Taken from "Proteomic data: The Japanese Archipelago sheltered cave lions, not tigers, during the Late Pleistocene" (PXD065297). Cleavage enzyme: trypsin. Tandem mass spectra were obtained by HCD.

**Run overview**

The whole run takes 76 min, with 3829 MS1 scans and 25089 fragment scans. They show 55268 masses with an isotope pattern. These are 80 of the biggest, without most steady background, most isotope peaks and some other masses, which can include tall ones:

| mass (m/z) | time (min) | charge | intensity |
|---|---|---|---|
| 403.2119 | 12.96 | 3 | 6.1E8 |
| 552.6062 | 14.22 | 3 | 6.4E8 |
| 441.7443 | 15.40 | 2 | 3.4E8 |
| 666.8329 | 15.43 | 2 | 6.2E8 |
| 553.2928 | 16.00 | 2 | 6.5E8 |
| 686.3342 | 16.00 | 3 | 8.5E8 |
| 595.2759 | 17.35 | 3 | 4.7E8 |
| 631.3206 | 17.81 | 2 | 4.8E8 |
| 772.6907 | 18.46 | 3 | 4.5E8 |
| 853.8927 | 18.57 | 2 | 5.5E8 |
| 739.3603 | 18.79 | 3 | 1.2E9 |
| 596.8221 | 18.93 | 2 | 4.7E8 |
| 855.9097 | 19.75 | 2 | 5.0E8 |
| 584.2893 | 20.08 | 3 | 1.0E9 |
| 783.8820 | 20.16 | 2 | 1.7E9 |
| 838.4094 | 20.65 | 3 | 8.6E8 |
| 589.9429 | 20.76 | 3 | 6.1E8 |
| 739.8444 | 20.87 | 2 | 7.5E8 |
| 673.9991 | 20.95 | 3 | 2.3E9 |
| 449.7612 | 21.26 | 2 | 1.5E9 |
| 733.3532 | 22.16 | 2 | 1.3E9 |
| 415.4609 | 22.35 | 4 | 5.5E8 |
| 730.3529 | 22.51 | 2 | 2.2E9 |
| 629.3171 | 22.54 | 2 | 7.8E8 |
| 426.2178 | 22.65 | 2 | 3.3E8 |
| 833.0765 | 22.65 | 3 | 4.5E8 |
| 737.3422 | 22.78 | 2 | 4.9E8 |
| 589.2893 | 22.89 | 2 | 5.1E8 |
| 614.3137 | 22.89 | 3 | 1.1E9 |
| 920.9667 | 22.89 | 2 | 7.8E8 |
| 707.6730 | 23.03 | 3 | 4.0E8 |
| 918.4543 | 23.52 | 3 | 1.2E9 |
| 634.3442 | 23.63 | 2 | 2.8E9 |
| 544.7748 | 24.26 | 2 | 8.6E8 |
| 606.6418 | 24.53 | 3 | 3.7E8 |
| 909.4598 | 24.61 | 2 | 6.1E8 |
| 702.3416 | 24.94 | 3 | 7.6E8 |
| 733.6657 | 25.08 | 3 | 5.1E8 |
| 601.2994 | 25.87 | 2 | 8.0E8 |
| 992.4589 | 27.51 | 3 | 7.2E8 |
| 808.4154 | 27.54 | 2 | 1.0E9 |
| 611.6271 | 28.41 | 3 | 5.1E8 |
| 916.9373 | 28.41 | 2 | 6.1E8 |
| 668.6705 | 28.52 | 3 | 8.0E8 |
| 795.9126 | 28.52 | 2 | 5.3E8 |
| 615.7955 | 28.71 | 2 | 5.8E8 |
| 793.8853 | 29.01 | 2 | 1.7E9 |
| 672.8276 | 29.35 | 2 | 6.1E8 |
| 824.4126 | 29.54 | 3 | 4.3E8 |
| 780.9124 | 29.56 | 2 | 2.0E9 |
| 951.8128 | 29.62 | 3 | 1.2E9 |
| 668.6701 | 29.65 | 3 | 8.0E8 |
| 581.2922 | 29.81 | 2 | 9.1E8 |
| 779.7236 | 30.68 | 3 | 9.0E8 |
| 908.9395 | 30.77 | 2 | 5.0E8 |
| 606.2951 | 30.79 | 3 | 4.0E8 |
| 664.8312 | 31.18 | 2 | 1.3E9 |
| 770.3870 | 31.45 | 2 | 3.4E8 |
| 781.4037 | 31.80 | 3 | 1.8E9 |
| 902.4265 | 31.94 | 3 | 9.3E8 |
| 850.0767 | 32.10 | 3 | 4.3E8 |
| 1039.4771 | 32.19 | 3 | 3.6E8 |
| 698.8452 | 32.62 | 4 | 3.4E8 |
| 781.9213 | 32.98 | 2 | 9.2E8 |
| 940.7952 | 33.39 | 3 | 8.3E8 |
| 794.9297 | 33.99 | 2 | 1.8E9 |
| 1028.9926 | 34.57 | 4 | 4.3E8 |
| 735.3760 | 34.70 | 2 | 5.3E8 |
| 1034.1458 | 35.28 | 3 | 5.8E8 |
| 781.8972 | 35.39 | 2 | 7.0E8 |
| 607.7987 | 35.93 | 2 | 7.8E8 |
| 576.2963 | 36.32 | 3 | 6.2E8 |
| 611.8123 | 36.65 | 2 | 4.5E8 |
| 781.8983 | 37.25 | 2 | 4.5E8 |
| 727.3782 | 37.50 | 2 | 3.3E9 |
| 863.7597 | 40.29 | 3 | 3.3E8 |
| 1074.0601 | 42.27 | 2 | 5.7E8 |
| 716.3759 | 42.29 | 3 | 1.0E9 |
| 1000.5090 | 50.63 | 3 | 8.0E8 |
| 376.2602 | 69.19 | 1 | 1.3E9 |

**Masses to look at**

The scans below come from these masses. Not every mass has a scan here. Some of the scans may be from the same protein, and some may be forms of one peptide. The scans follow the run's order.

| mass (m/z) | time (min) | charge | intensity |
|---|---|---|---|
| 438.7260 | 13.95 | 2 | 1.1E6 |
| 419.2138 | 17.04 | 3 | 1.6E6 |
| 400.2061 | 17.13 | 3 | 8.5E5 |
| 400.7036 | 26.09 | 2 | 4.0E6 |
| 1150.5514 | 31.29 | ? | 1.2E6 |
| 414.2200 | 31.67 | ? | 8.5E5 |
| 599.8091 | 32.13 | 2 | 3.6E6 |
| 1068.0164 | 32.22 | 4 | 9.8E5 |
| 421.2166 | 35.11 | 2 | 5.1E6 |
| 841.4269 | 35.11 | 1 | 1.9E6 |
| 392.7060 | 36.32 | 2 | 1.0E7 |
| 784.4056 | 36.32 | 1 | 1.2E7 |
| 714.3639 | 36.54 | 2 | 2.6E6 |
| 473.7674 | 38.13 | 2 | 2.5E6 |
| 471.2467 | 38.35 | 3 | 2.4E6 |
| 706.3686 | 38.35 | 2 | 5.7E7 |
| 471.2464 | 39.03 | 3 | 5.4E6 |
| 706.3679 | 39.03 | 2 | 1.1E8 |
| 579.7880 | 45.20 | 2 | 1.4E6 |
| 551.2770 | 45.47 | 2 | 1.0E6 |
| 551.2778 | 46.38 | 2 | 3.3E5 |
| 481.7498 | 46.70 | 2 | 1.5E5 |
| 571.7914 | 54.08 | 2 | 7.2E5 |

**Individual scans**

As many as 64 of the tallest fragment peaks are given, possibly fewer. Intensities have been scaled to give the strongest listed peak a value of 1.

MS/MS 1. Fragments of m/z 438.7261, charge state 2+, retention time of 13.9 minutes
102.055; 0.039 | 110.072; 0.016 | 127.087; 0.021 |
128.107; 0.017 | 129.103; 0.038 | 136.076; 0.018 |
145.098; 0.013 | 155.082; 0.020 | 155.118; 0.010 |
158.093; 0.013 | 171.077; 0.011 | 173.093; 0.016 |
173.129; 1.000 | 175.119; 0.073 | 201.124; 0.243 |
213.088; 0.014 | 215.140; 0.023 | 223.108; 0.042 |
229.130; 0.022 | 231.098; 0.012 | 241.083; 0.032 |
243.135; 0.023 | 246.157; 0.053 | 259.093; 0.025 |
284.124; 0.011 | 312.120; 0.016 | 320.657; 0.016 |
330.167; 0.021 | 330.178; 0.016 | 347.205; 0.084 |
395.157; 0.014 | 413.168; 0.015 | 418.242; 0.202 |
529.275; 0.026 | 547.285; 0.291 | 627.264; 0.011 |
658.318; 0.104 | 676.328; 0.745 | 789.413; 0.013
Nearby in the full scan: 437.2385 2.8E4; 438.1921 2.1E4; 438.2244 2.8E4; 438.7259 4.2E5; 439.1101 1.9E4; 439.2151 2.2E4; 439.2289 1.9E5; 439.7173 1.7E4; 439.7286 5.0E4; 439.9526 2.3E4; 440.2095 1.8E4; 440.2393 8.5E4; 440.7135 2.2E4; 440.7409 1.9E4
Peaks accounted for: a(2) at 173.129, y(6) at 676.328, y(5) at 547.285, b(2) at 201.124, y(4) at 418.242, y(6)-H2O at 658.318, y(3) at 347.205, y(1) at 175.119, y(2) at 246.157, immonium E at 102.055, int EE-H2O at 241.083, y(5)-H2O at 529.275, int EE at 259.093, int LE at 243.135, int LE-CO at 215.140, y(2)-NH3 at 229.130, b(3) at 330.167, int AT-H2O at 155.082, y(3)-NH3 at 330.178, int AT at 173.093, y(1)-NH3 at 158.093, int AT-CO at 145.098, y(7) at 789.413, int EE-CO at 231.098
Best candidate: SLEEATAR, very strong

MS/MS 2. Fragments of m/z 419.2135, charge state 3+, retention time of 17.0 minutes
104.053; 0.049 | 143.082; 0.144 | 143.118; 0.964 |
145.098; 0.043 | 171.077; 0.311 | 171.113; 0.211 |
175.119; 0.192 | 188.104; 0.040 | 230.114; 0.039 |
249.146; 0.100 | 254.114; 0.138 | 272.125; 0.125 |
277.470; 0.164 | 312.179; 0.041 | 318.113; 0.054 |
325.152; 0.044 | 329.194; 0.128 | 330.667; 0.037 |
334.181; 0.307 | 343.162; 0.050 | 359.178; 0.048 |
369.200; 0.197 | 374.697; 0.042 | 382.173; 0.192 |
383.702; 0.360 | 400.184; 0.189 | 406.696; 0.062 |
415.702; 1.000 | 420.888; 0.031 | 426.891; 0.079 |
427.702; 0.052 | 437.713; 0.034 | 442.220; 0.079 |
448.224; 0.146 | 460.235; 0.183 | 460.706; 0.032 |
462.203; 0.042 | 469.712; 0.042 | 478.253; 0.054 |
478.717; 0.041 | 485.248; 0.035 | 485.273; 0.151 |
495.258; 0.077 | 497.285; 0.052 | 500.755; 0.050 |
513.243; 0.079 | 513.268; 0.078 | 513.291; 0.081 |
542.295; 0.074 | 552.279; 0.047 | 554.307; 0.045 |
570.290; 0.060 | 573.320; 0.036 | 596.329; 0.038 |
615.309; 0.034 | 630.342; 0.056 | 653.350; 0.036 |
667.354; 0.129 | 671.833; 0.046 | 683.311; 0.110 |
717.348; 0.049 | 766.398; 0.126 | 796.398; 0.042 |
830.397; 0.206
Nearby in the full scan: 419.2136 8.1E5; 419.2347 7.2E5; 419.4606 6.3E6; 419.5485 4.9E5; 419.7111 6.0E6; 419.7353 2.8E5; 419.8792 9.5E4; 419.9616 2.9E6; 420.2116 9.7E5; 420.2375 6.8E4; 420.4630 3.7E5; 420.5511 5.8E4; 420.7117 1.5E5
Peaks accounted for: a(2) at 143.118, b(2) at 171.113, y(1) at 175.119, y(4) at 460.235, y(3) at 329.194, b(6) at 495.258, y(6) at 630.342, immonium M at 104.053, int GLMG at 359.178, int GP(+15.99)GP at 325.152, b(9) at 796.398, y(5) at 573.320
Best candidate: GLGP(+15.99)GPMGLMGPR, weak; GLGPGPM(+15.99)GLMGPR, very weak; GLGPGP(+15.99)MGLMGPR, very weak

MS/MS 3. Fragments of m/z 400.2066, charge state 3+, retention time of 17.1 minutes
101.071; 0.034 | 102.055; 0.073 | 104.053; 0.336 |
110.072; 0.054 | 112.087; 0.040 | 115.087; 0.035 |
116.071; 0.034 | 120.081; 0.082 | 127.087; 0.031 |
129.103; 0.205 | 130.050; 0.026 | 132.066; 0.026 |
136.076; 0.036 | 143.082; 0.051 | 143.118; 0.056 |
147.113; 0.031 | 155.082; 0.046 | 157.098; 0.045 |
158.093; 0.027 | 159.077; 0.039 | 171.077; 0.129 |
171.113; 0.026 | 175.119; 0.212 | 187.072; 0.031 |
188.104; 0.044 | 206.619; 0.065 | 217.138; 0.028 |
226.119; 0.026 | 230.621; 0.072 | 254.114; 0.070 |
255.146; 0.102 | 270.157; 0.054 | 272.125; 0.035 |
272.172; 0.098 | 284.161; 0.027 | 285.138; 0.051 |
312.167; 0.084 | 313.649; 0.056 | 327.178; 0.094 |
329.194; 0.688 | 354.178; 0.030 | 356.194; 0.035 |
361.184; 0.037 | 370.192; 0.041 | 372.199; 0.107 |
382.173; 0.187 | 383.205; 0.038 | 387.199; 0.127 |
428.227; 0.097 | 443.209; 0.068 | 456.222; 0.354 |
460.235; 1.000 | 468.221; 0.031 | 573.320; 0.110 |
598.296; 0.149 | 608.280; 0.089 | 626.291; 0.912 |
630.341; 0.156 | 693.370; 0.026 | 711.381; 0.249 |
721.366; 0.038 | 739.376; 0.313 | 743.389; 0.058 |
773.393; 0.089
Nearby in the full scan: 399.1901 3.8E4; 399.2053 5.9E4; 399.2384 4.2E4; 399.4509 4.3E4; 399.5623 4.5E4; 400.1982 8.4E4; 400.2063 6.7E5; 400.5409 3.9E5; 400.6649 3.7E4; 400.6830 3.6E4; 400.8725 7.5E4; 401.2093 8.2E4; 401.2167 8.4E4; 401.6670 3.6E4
Peaks accounted for: y(4) at 460.235, y(3) at 329.194, immonium M at 104.053, b(8) at 739.376, y(1) at 175.119, y(6) at 630.341, int GP(+15.99) at 171.077, y(5) at 573.320, y(2)-NH3 at 255.146, y(2) at 272.172, y(3)-NH3 at 312.167, y(4)++ at 230.621, y(4)-NH3 at 443.209, a(2) at 143.118, int GP(+15.99)-CO at 143.082, int GP at 155.082, immonium R-NH3 at 112.087, b(8)-H2O at 721.366, int GP-CO at 127.087, y(1)-NH3 at 158.093, b(3) at 284.161, b(2) at 171.113
Best candidate: LGP(+15.99)GPMGLMGPR, strong; LGPGPM(+15.99)GLMGPR, very weak

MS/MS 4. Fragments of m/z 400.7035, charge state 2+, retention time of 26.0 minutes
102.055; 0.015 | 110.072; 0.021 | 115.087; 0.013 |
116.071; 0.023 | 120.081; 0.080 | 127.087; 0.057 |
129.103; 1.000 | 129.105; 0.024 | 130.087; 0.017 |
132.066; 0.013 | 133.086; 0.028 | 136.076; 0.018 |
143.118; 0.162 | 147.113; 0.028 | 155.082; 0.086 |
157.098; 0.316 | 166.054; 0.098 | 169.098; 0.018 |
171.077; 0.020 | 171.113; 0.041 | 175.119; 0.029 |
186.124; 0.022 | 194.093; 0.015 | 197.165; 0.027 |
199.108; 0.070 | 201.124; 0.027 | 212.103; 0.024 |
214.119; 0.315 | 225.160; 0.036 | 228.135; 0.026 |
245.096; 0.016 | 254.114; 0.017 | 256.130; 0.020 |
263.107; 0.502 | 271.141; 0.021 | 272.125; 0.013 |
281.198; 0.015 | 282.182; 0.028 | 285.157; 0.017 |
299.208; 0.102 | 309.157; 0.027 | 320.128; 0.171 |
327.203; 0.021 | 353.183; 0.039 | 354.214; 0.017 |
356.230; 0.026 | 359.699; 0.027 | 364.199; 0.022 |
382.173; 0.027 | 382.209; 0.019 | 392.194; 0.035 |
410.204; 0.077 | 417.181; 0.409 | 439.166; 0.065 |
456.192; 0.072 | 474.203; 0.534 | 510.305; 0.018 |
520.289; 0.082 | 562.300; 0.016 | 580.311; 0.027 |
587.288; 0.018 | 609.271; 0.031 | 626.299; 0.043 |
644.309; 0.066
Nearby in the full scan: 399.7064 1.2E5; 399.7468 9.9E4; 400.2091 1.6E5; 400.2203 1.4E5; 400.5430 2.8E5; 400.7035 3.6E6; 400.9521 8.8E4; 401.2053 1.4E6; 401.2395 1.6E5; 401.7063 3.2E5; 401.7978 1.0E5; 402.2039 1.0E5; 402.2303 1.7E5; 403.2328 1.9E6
Peaks accounted for: a(2) at 129.103, y(5) at 474.203, y(2) at 263.107, y(4) at 417.181, b(2) at 157.098, b(3) at 214.119, y(3) at 320.128, int GL-CO at 143.118, a(4) at 299.208, y(1) at 166.054, int GP at 155.082, b(7)-H2O at 520.289, y(5)-CH4SO at 410.204, y(2)-CH4SO at 199.108, y(7) at 644.309, int GP-CO at 127.087, int GL at 171.113, y(4)-CH4SO at 353.183, precursor-NH3++ at 392.194, int GPGP at 309.157, y(7)-CH4SO at 580.311, int GLG at 228.135, int GPG at 212.103, a(3) at 186.124, b(4) at 327.203, y(3)-CH4SO at 256.130, y(6) at 587.288, y(2)-H2O at 245.096, y(1)-CH4SO at 102.055
Best candidate: GVGLGPGPM(+15.99), strong

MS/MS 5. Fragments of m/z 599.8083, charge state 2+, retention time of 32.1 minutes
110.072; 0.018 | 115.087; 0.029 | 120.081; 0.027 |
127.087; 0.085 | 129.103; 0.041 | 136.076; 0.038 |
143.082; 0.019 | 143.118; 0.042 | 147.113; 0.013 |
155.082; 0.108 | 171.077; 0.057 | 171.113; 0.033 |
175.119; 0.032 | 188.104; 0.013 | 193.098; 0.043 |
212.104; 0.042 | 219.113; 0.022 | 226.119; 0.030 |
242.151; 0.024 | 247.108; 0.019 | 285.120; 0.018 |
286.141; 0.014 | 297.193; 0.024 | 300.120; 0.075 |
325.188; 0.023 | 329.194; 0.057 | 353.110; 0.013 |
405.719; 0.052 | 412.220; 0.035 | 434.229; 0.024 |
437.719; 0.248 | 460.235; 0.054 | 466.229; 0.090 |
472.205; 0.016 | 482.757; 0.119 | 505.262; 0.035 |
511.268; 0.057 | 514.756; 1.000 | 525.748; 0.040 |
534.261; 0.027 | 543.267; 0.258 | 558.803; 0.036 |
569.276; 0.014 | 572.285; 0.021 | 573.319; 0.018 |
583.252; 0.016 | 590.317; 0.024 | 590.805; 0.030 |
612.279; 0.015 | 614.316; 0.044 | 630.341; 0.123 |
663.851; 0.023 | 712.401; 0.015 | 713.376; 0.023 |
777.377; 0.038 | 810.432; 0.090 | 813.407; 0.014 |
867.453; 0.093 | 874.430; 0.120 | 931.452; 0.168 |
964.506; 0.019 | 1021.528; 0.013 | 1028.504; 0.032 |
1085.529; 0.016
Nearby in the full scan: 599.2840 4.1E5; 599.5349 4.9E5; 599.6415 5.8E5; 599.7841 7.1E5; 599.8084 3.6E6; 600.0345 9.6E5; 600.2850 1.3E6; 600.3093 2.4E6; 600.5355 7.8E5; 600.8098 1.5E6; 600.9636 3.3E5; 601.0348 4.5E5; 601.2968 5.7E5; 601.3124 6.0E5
Same neutral mass as scan 3, at another charge, but 15 min later. A modification may sit on another residue here, which would move the fragments between the two sites. Recurring here: that scan's b(2), y(1), y(3), y(4), y(5) and y(6).
Peaks accounted for: y(10)++ at 514.756, y(11)++ at 543.267, y(8)++ at 437.719, y(9) at 931.452, y(6) at 630.341, y(8) at 874.430, y(10)-CH4SO++ at 482.757, int GP at 155.082, y(9)-CH4SO at 867.453, y(9)++ at 466.229, y(8)-CH4SO at 810.432, int GP-CO at 127.087, y(11)-CH4SO++ at 511.268, y(3) at 329.194, y(4) at 460.235, y(8)-CH4SO++ at 405.719, a(2) at 143.118, int GPG at 212.104, y(7) at 777.377, b(2) at 171.113, y(10) at 1028.504, y(1) at 175.119, precursor-H2O++ at 590.805, y(9)-CH4SO++ at 434.229, a(4) at 297.193, b(4) at 325.188, y(7)-CH4SO at 713.376, y(10)-CH4SO at 964.506, y(5) at 573.319, y(11) at 1085.529, b(6) at 569.276, y(11)-CH4SO at 1021.528
Best candidate: LGPGPM(+15.99)GLMGPR, strong

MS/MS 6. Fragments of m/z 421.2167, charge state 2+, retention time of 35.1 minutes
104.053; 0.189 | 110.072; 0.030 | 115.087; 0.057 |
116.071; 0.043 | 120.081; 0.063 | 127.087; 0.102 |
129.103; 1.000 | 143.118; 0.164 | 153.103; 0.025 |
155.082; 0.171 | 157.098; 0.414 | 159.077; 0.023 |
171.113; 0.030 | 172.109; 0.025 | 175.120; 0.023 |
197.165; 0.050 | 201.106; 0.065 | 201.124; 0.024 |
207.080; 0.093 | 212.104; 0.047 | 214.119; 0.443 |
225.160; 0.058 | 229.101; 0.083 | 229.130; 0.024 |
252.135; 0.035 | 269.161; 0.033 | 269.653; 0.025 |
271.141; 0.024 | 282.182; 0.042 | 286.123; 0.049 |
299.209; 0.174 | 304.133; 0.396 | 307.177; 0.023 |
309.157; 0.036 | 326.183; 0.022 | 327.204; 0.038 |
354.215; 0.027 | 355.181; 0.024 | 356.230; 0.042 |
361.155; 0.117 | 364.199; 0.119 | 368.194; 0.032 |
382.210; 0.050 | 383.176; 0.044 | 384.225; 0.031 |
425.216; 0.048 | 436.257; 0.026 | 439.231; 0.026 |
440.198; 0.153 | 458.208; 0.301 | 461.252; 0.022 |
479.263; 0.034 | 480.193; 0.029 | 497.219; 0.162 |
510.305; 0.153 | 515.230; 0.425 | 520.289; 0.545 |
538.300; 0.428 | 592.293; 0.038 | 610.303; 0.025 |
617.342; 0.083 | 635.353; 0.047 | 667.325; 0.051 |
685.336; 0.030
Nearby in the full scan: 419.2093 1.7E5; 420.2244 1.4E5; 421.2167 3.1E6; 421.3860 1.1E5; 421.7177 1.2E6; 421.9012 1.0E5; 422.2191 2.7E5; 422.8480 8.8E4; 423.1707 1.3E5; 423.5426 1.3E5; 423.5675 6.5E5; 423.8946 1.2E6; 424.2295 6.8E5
Against scan 4, the neutral mass is about 41.03 Da heavier. Recurring here: scan 4's b(2), b(3) and b(4). Shifted by that mass: scan 4's y(1) to 207.080 (y(2) here), y(2) to 304.133 (y(3) here), y(3) to 361.155 (y(4) here), y(4) to 458.208 (y(5) here), y(5) to 515.230 (y(6) here).
Peaks accounted for: a(2) at 129.103, b(7)-H2O at 520.289, b(3) at 214.119, b(7) at 538.300, y(6) at 515.230, b(2) at 157.098, y(3) at 304.133, y(5) at 458.208, immonium M at 104.053, a(4) at 299.209, int GP at 155.082, int GL-CO at 143.118, a(7) at 510.305, y(4) at 361.155, int GP-CO at 127.087, y(2) at 207.080, b(8)-H2O at 617.342, int PM at 229.101, int PM-CO at 201.106, y(3)-H2O at 286.123, int GPG at 212.104, b(8) at 635.353, int PGPM at 383.176, a(5) at 356.230, b(4) at 327.204, int GPGP at 309.157, int PGP at 252.135, b(5) at 384.225, y(8) at 685.336, int GL at 171.113
Best candidate: GVGLGPGPMG, very strong

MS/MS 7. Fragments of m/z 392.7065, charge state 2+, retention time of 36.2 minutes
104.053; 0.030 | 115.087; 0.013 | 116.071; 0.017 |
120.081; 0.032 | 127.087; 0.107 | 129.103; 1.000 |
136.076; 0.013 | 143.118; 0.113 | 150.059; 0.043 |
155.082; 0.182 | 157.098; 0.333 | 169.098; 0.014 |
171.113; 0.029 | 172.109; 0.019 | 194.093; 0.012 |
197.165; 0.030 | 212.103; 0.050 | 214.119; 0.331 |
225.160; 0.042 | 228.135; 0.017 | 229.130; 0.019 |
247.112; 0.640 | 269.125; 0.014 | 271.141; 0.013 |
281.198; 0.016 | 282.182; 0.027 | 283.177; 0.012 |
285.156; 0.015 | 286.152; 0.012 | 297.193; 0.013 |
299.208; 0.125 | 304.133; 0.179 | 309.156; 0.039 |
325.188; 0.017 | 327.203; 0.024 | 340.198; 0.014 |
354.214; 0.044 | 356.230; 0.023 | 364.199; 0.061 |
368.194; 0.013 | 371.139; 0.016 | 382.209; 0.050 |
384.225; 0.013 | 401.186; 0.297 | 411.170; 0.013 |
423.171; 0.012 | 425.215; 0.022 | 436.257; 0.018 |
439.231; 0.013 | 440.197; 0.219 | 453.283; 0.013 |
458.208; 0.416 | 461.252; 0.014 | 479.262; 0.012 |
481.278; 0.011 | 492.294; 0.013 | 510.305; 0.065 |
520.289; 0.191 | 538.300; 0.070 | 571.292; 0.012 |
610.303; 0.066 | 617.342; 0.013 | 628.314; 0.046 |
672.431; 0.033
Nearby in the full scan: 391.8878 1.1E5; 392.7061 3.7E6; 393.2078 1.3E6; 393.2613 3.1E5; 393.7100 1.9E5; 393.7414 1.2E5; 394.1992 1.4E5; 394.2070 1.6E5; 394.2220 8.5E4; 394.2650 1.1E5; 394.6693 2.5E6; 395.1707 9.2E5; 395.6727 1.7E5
Relative to scan 4, this peptide measures about 15.99 Da lighter. The peaks in common include scan 4's b(2), b(3) and b(4). Moved by the same mass: scan 4's y(1) to 150.059, y(2) to 247.112, y(3) to 304.133, y(4) to 401.186, y(5) to 458.208.
Peaks accounted for: a(2) at 129.103, y(2) at 247.112, y(5) at 458.208, b(2) at 157.098, b(3) at 214.119, y(4) at 401.186, b(7)-H2O at 520.289, int GP at 155.082, y(3) at 304.133, a(4) at 299.208, int GL-CO at 143.118, int GP-CO at 127.087, b(7) at 538.300, a(7) at 510.305, int GPG at 212.103, y(7) at 628.314, y(1) at 150.059, int GPGP at 309.156, immonium M at 104.053, int GL at 171.113, b(4) at 327.203, a(5) at 356.230, int GLGP at 325.188, int GLG at 228.135, b(5) at 384.225, a(6) at 453.283, b(8)-H2O at 617.342, y(6) at 571.292, b(6) at 481.278
Best candidate: GVGLGPGPM, very strong

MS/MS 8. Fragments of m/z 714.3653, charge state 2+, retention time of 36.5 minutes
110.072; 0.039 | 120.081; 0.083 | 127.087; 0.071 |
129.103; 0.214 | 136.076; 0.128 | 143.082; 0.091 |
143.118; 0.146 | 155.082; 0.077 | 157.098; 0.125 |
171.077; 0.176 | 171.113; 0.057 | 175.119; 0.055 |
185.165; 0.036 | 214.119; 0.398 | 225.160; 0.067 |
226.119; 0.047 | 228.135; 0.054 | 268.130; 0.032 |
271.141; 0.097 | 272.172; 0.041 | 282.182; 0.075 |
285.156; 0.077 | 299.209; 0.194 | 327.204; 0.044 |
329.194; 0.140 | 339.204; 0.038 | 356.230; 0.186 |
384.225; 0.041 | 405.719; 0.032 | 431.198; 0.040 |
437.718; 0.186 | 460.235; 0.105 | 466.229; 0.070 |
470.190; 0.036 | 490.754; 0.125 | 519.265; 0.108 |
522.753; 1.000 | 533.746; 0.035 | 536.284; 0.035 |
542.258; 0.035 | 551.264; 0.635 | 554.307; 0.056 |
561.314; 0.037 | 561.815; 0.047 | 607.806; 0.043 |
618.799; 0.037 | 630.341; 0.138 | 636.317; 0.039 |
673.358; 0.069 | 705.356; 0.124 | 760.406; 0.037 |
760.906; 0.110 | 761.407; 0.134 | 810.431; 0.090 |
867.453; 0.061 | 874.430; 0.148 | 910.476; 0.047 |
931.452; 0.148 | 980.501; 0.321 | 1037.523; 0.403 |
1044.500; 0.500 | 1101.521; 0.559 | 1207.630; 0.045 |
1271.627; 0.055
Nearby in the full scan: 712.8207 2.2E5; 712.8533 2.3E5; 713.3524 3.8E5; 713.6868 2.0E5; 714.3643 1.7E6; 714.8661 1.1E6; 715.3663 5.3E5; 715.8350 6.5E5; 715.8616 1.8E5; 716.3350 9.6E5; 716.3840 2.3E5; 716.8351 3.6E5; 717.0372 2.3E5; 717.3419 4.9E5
Against scan 5, the neutral mass is about 229.11 Da heavier. Shared peaks include scan 5's y(1), y(3), y(4), y(6), y(8), y(8)++, y(9) and y(9)++.
Peaks accounted for: y(10)++ at 522.753, y(11)++ at 551.264, y(11) at 1101.521, y(10) at 1044.500, y(11)-CH4SO at 1037.523, b(3) at 214.119, y(10)-CH4SO at 980.501, a(2) at 129.103, a(4) at 299.209, y(8)++ at 437.718, a(5) at 356.230, int GP(+15.99) at 171.077, y(8) at 874.430, y(9) at 931.452, int GL-CO at 143.118, y(3) at 329.194, y(6) at 630.341, b(2) at 157.098, y(10)-CH4SO++ at 490.754, precursor-H2O++ at 705.356, y(11)-CH4SO++ at 519.265, y(4) at 460.235, int GP(+15.99)-CO at 143.082, y(8)-CH4SO at 810.431, int GP at 155.082, int GP-CO at 127.087, y(9)++ at 466.229, y(9)-CH4SO at 867.453, int GL at 171.113, y(1) at 175.119, y(13) at 1271.627, int GLG at 228.135, y(13)-CH4SO at 1207.630, b(4) at 327.204, y(12)++ at 607.806, b(5) at 384.225, y(2) at 272.172, y(13)++ at 636.317, b(7)-H2O at 536.284, int P(+15.99)GP at 268.130, y(8)-CH4SO++ at 405.719
Best candidate: GVGLGP(+15.99)GPM(+15.99)GLMGPR, moderate; GVGLGP(+15.99)GP(+15.99)MGLMGPR, very weak

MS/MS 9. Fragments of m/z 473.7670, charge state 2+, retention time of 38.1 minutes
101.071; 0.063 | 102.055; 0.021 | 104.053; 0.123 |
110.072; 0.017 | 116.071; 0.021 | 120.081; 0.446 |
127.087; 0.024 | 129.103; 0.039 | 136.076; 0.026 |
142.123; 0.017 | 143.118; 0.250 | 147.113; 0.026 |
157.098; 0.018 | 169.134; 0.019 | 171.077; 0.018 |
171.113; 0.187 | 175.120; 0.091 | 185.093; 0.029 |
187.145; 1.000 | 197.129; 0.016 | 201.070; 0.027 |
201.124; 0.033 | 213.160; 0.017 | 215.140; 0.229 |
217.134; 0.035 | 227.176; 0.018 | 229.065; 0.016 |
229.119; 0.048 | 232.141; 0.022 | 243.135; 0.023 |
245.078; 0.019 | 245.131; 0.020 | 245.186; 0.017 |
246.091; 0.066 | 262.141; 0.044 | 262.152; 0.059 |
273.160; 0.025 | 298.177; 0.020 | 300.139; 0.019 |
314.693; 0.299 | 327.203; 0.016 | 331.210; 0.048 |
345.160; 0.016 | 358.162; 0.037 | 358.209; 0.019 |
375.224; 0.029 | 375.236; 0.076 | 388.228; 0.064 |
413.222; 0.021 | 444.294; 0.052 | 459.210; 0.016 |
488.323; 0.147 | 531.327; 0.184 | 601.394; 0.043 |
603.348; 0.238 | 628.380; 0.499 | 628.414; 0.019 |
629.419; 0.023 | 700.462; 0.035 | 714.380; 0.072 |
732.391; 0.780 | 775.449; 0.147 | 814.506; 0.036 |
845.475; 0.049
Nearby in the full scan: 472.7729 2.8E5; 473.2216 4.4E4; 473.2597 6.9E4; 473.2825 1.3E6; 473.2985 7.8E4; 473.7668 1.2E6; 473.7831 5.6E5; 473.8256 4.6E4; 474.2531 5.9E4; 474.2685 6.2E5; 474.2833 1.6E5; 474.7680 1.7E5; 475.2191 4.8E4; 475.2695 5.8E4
Peaks accounted for: a(2) at 187.145, y(6) at 732.391, y(5) at 603.348, b(2) at 215.140, y(4) at 488.323, y(1) at 175.120, y(3) at 375.236, y(6)-H2O at 714.380, y(2) at 262.152, y(7) at 845.475, int DI at 229.119, int LED at 358.162, int LS at 201.124, int LE at 243.135, immonium E at 102.055, y(3)-NH3 at 358.209, int ED at 245.078, int IL at 227.176, b(2)-H2O at 197.129, b(4) at 459.210
Best candidate: TLEDILSR, very strong

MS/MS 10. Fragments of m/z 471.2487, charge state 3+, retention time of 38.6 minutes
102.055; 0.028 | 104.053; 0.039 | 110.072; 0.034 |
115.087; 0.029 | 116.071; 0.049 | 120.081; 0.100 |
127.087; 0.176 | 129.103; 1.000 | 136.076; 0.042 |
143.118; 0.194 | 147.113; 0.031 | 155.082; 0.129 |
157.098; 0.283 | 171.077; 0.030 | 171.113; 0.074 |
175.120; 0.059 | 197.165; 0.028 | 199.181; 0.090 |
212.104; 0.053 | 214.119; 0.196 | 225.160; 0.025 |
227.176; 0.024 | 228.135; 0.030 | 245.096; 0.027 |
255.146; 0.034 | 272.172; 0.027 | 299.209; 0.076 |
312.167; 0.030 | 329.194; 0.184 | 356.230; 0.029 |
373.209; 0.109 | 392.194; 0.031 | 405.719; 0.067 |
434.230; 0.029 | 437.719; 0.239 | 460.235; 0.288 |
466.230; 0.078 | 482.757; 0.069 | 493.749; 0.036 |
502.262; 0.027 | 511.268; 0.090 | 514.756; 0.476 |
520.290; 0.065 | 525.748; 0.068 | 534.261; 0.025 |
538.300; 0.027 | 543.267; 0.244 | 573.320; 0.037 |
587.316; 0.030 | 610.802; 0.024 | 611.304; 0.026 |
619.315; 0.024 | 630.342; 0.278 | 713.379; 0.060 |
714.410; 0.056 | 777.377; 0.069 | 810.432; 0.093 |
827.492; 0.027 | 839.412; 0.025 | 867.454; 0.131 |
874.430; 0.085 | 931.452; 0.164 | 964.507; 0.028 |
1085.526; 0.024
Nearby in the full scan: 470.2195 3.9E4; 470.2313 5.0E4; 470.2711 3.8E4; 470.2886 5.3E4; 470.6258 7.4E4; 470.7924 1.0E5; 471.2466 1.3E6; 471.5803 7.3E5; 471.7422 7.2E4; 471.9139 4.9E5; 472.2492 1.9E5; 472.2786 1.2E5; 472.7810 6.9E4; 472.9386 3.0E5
Relative to scan 5, the neutral mass is about 213.12 Da heavier. Shared peaks include that scan's y(7), y(8), y(8)++, y(9), y(9)++, y(10)++, y(11) and y(11)++. Moved by the same mass: scan 5's b(4) to 538.300 (b(7) here).
Peaks accounted for: a(2) at 129.103, y(10)++ at 514.756, y(4) at 460.235, b(2) at 157.098, y(6) at 630.342, y(11)++ at 543.267, y(8)++ at 437.719, b(3) at 214.119, int GL-CO at 143.118, y(3) at 329.194, int GP-CO at 127.087, y(9) at 931.452, y(9)-CH4SO at 867.454, int GP at 155.082, y(8)-CH4SO at 810.432, y(11)-CH4SO++ at 511.268, y(8) at 874.430, y(9)++ at 466.230, int GL at 171.113, y(7) at 777.377, y(10)-CH4SO++ at 482.757, y(8)-CH4SO++ at 405.719, b(7)-H2O at 520.290, y(7)-CH4SO at 713.379, y(1) at 175.120, int GPG at 212.104, immonium M at 104.053, y(5) at 573.320, y(2)-NH3 at 255.146, y(3)-NH3 at 312.167, int GLG at 228.135, y(9)-CH4SO++ at 434.230, y(10)-CH4SO at 964.507, int PM(+15.99) at 245.096, y(2) at 272.172, b(7) at 538.300, b(10) at 839.412, y(11) at 1085.526
Best candidate: GVGLGPGPM(+15.99)GLMGPR, very strong

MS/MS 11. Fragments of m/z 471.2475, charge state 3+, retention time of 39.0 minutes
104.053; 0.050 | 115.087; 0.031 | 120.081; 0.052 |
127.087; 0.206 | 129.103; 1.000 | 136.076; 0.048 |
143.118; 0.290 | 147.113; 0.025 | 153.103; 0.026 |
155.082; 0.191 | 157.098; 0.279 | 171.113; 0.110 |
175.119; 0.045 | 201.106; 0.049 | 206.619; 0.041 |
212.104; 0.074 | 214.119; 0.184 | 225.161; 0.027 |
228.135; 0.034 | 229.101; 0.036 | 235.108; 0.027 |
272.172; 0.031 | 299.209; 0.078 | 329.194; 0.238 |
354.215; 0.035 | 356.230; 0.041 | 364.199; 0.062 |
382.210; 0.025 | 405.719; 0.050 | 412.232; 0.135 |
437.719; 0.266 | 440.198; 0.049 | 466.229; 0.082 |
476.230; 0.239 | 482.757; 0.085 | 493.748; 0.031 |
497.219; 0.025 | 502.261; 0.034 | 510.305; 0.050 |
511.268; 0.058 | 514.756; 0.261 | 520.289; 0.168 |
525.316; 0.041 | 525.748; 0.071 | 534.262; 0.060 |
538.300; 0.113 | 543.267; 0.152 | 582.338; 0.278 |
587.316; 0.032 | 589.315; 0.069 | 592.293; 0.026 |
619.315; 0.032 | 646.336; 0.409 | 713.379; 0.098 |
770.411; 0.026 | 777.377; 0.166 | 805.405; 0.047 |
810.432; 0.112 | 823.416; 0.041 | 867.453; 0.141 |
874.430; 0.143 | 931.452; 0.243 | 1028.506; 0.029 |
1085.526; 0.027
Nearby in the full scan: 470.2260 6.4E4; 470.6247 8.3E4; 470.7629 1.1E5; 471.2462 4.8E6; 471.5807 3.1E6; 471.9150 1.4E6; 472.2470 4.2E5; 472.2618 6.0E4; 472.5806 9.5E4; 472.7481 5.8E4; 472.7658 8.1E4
The same precursor as scan 10 and at about the same time. A modification may sit on another residue here, which would move the fragments between the two sites. Shared peaks include that scan's y(7), y(8), y(8)++, y(9), y(9)++, y(10)++, y(11) and y(11)++.
Peaks accounted for: a(2) at 129.103, y(6) at 646.336, int GL-CO at 143.118, b(2) at 157.098, y(6)-CH4SO at 582.338, y(8)++ at 437.719, y(10)++ at 514.756, y(9) at 931.452, y(4) at 476.230, y(3) at 329.194, int GP-CO at 127.087, int GP at 155.082, b(3) at 214.119, b(7)-H2O at 520.289, y(7) at 777.377, y(11)++ at 543.267, y(8) at 874.430, y(9)-CH4SO at 867.453, y(4)-CH4SO at 412.232, b(7) at 538.300, y(8)-CH4SO at 810.432, int GL at 171.113, y(7)-CH4SO at 713.379, y(10)-CH4SO++ at 482.757, y(9)++ at 466.229, int GPG at 212.104, y(5) at 589.315, y(11)-CH4SO++ at 511.268, immonium M at 104.053, y(8)-CH4SO++ at 405.719, a(7) at 510.305, int PGPMG at 440.198, int PM-CO at 201.106, b(10)-H2O at 805.405, y(1) at 175.119, y(5)-CH4SO at 525.316, b(10) at 823.416, int PM at 229.101, int GLG at 228.135, y(2) at 272.172, y(10) at 1028.506, y(11) at 1085.526
Best candidate: GVGLGPGPMGLM(+15.99)GPR, very strong

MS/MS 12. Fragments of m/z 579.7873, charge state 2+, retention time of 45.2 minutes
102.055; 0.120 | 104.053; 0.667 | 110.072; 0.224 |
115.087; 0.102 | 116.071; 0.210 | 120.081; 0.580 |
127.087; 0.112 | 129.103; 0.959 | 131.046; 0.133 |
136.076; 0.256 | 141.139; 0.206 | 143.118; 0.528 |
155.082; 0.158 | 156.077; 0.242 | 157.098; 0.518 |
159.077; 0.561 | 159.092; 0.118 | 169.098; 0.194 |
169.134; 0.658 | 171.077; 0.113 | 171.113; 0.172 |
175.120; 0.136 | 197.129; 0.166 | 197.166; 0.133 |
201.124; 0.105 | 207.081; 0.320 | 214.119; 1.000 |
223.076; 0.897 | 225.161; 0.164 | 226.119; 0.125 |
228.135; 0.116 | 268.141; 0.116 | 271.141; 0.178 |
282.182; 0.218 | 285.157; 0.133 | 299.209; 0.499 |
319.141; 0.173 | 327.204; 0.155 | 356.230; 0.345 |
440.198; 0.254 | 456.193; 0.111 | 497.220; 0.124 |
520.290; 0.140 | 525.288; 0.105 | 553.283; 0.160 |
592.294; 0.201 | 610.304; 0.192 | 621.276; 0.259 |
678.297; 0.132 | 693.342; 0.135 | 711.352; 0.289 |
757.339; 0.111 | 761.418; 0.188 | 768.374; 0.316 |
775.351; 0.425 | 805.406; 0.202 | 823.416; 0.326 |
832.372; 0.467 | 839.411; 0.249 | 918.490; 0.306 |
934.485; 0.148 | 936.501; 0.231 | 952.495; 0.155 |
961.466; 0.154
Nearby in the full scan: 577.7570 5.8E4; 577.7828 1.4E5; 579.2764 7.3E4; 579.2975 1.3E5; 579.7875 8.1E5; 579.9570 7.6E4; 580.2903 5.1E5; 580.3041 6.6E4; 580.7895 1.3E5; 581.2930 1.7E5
Compared with scan 11, the neutral mass is about 253.16 Da lighter. The peaks in common include scan 11's b(2), b(3) and b(10). Moved by the same mass: scan 11's y(4) to 223.076 (y(2) here), y(8) to 621.276 (y(6) here), y(9) to 678.297 (y(7) here), y(10) to 775.351 (y(8) here), y(11) to 832.372 (y(9) here).
Peaks accounted for: b(3) at 214.119, a(2) at 129.103, y(2) at 223.076, immonium M at 104.053, y(2)-CH4SO at 159.077, b(2) at 157.098, a(4) at 299.209, y(9) at 832.372, y(8) at 775.351, b(10) at 823.416, y(9)-CH4SO at 768.374, b(11)-H2O at 918.490, y(8)-CH4SO at 711.352, y(6) at 621.276, int PGPMG at 440.198, b(11) at 936.501, b(10)-H2O at 805.406, int PGPMGL at 553.283, b(4) at 327.204, b(7)-H2O at 520.290, y(7) at 678.297, int GLG at 228.135
Best candidate: GVGLGPGPMGLM(+15.99)G, strong

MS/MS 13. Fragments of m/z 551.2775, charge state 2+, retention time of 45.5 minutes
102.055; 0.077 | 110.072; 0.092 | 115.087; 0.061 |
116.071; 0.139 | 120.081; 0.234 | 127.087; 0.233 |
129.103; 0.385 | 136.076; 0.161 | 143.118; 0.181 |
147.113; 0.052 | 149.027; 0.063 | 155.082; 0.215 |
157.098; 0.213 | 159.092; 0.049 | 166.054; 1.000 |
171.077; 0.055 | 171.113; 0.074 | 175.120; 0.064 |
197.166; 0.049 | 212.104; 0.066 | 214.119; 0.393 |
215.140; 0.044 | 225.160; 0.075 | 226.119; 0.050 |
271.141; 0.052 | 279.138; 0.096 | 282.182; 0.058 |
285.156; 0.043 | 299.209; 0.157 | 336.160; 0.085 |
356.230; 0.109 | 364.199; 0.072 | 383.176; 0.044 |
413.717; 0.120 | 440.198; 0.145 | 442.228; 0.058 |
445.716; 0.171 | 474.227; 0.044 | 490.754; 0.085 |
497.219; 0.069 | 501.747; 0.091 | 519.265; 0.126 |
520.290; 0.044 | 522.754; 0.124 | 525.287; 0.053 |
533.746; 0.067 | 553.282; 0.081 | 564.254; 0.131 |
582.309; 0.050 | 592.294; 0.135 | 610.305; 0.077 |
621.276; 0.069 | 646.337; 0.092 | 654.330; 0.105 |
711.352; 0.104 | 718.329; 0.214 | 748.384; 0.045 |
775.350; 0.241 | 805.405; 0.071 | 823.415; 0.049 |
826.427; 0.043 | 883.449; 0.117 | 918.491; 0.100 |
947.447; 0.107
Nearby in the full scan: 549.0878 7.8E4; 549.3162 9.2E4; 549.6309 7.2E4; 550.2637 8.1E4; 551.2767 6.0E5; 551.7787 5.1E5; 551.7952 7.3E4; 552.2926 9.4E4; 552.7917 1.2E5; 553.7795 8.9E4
Against scan 12, this peptide measures about 57.02 Da lighter. The peaks in common include that scan's b(2), b(3) and b(10). Shifted by that mass: scan 12's y(2) to 166.054 (y(1) here), y(6) to 564.254 (y(5) here), y(7) to 621.276 (y(6) here), y(8) to 718.329 (y(7) here), y(9) to 775.350 (y(8) here).
Peaks accounted for: y(1) at 166.054, b(3) at 214.119, a(2) at 129.103, y(8) at 775.350, int GP-CO at 127.087, int GP at 155.082, y(7) at 718.329, b(2) at 157.098, int GL-CO at 143.118, int PGPMG at 440.198, y(5) at 564.254, y(7)-CH4SO at 654.330, y(8)-CH4SO at 711.352, b(11)-H2O at 918.491, y(2) at 279.138, y(3) at 336.160, int PGPMGL at 553.282, y(1)-CH4SO at 102.055, int GL at 171.113, b(10)-H2O at 805.405, y(6) at 621.276, int GPG at 212.104, b(10) at 823.415, b(9)-H2O at 748.384, int PGPM at 383.176, b(7)-H2O at 520.290, y(2)-CH4SO at 215.140
Best candidate: GVGLGPGPMGLM(+15.99), very strong

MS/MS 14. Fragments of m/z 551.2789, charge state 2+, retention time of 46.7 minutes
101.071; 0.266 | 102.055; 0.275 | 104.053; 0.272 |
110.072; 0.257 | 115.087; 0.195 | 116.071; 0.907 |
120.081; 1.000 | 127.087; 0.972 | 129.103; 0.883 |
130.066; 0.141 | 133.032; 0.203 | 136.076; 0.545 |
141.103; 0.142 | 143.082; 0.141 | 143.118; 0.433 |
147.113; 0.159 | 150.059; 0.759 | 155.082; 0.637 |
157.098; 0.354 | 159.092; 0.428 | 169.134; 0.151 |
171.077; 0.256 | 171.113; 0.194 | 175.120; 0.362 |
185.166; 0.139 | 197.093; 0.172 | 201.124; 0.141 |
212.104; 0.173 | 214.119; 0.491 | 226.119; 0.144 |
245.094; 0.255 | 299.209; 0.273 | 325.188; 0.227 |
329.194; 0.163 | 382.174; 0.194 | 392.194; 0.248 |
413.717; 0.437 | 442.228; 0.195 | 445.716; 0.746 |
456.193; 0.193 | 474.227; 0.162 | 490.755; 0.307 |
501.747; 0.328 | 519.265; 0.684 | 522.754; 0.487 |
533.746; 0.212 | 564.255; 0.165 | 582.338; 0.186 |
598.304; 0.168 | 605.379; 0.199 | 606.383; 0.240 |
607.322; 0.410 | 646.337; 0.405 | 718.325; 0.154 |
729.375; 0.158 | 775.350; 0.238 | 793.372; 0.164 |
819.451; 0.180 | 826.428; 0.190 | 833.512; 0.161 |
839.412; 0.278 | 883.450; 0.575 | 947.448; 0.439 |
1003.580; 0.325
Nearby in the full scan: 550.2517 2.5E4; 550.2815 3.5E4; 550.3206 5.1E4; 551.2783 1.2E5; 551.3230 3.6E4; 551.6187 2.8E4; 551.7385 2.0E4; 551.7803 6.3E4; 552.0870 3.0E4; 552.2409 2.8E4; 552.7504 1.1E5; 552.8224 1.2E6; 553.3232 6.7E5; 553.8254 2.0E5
Peaks accounted for: a(2) at 129.103, y(1) at 150.059, b(3) at 214.119, b(2) at 157.098, b(10) at 839.412, immonium M at 104.053, y(8) at 775.350, y(7) at 718.325
Best candidate: GVGLGP(+15.99)GPMGLM, weak; GVGLGPGPM(+15.99)GLM, very weak; GVGLGPGP(+15.99)MGLM, very weak

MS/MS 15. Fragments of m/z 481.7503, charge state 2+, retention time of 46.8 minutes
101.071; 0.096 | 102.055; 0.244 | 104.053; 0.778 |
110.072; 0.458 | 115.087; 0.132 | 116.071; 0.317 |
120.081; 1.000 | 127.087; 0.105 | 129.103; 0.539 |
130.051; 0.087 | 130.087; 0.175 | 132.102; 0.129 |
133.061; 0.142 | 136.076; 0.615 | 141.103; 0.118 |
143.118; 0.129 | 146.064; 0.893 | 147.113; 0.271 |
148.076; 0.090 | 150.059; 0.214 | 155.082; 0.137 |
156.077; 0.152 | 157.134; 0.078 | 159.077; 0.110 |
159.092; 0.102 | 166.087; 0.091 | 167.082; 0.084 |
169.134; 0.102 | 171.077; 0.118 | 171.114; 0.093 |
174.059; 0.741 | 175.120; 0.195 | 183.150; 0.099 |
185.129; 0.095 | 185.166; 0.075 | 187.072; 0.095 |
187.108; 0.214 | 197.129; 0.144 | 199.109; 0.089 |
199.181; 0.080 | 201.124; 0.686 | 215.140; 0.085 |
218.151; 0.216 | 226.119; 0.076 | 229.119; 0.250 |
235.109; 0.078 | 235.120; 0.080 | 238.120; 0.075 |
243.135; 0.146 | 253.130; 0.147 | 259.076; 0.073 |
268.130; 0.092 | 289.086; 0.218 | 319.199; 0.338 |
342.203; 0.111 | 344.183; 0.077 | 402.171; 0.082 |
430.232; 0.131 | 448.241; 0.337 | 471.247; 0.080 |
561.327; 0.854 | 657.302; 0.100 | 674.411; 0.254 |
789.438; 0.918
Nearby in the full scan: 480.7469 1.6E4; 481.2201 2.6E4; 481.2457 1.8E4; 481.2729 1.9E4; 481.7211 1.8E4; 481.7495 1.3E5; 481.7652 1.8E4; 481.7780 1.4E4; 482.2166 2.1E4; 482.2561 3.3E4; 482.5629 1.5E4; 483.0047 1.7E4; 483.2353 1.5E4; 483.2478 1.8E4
Peaks accounted for: y(7) at 789.438, a(1) at 146.064, y(5) at 561.327, immonium M at 104.053, b(1) at 174.059, y(2)-NH3 at 201.124, y(1)-H2O at 129.103, y(3) at 319.199, y(4) at 448.241, y(1) at 147.113, y(6) at 674.411, int DI at 229.119, immonium E at 102.055, b(2) at 289.086, y(2) at 218.151, y(1)-NH3 at 130.087, int IE at 243.135, y(4)-H2O at 430.232, int DII at 342.203, int IE-CO at 215.140, b(3) at 402.171, int DIIE at 471.247, int IET at 344.183
Best candidate: (+42.01)-MDIIETAK, very strong

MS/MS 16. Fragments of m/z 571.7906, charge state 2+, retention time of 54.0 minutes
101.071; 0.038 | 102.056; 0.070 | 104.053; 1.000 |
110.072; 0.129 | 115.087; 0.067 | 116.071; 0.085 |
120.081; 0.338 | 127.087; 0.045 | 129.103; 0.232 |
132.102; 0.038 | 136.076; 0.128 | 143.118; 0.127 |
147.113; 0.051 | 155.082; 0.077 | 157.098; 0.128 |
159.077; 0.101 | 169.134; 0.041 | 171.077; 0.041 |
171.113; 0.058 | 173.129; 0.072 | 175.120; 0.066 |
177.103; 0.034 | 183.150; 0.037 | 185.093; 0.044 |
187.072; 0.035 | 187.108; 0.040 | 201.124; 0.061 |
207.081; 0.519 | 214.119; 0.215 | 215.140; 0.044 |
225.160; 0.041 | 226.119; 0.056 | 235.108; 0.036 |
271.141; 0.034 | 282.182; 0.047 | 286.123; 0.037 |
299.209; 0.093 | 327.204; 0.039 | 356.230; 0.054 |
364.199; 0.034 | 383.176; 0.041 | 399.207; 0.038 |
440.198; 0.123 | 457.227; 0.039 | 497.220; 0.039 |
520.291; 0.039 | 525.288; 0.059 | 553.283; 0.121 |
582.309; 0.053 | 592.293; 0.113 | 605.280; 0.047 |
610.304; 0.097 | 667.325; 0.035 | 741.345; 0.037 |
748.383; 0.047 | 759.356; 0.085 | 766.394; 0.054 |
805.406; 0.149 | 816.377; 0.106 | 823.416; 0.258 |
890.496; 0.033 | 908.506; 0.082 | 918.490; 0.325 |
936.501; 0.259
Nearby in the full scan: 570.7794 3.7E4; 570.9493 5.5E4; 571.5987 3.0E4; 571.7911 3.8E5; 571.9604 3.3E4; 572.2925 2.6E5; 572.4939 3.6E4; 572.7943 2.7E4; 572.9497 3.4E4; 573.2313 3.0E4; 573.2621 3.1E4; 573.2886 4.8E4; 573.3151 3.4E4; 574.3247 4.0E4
Compared with scan 12, this peptide measures about 15.99 Da lighter. Recurring here: scan 12's b(2), b(3), b(4), b(10) and b(11). Shifted by that mass: scan 12's y(2) to 207.081, y(6) to 605.280, y(8) to 759.356, y(9) to 816.377.
Peaks accounted for: immonium M at 104.053, y(2) at 207.081, b(11)-H2O at 918.490, b(11) at 936.501, b(10) at 823.416, a(2) at 129.103, b(3) at 214.119, b(10)-H2O at 805.406, b(2) at 157.098, int GL-CO at 143.118, int PGPMG at 440.198, int PGPMGL at 553.283, y(9) at 816.377, a(4) at 299.209, y(8) at 759.356, a(11) at 908.506, int GP at 155.082, int GL at 171.113, b(9) at 766.394, b(9)-H2O at 748.383, y(6) at 605.280, int GP-CO at 127.087, int PGPM at 383.176, b(4) at 327.204, b(7)-H2O at 520.291, int PMGL at 399.207, int GPM at 286.123
Best candidate: GVGLGPGPMGLMG, very strong

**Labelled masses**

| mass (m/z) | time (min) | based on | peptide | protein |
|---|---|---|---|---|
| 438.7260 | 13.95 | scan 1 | SLEEATAR | COL1A2 |
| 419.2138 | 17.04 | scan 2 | GLGP(+15.99)GPMGLMGPR (site uncertain) | COL1A2 |
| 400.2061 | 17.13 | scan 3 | LGP(+15.99)GPMGLMGPR (site uncertain) | COL1A2 |
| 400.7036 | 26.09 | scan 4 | GVGLGPGPM(+15.99) | COL1A2 |
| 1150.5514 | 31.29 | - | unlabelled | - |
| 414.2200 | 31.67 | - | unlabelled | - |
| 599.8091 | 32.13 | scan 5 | LGPGPM(+15.99)GLMGPR | COL1A2 |
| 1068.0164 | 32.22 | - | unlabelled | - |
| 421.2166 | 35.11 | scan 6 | GVGLGPGPMG | COL1A2 |
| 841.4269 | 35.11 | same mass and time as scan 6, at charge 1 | GVGLGPGPMG | COL1A2 |
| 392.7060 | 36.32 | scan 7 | GVGLGPGPM | COL1A2 |
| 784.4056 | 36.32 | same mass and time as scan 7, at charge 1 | GVGLGPGPM | COL1A2 |
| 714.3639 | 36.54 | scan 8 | GVGLGP(+15.99)GPM(+15.99)GLMGPR (site uncertain) | COL1A2 |
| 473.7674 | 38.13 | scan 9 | TLEDILSR | FGG |
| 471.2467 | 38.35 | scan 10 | GVGLGPGPM(+15.99)GLMGPR | COL1A2 |
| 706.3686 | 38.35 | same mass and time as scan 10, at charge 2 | GVGLGPGPM(+15.99)GLMGPR | COL1A2 |
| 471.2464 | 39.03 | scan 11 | GVGLGPGPMGLM(+15.99)GPR | COL1A2 |
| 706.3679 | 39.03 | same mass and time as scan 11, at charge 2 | GVGLGPGPMGLM(+15.99)GPR | COL1A2 |
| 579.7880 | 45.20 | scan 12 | GVGLGPGPMGLM(+15.99)G | COL1A2 |
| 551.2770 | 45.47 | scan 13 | GVGLGPGPMGLM(+15.99) | COL1A2 |
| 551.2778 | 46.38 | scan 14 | GVGLGP(+15.99)GPMGLM (site uncertain) | COL1A2 |
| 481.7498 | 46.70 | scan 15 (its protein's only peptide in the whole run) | (+42.01)-MDIIETAK | SGMS2 (rests on one peptide) |
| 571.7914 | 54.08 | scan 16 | GVGLGPGPMGLMG | COL1A2 |

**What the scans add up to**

- Scans 1, 2, 3, 4, 5, 6, 7, 8, 10, 11, 12, 13, 14 and 16: 8 peptides of Collagen type I alpha 2 chain (COL1A2, A0A8C8XMR9, Panthera leo). These scans cover residues 24-31 and 86-100 of its 1367 residues.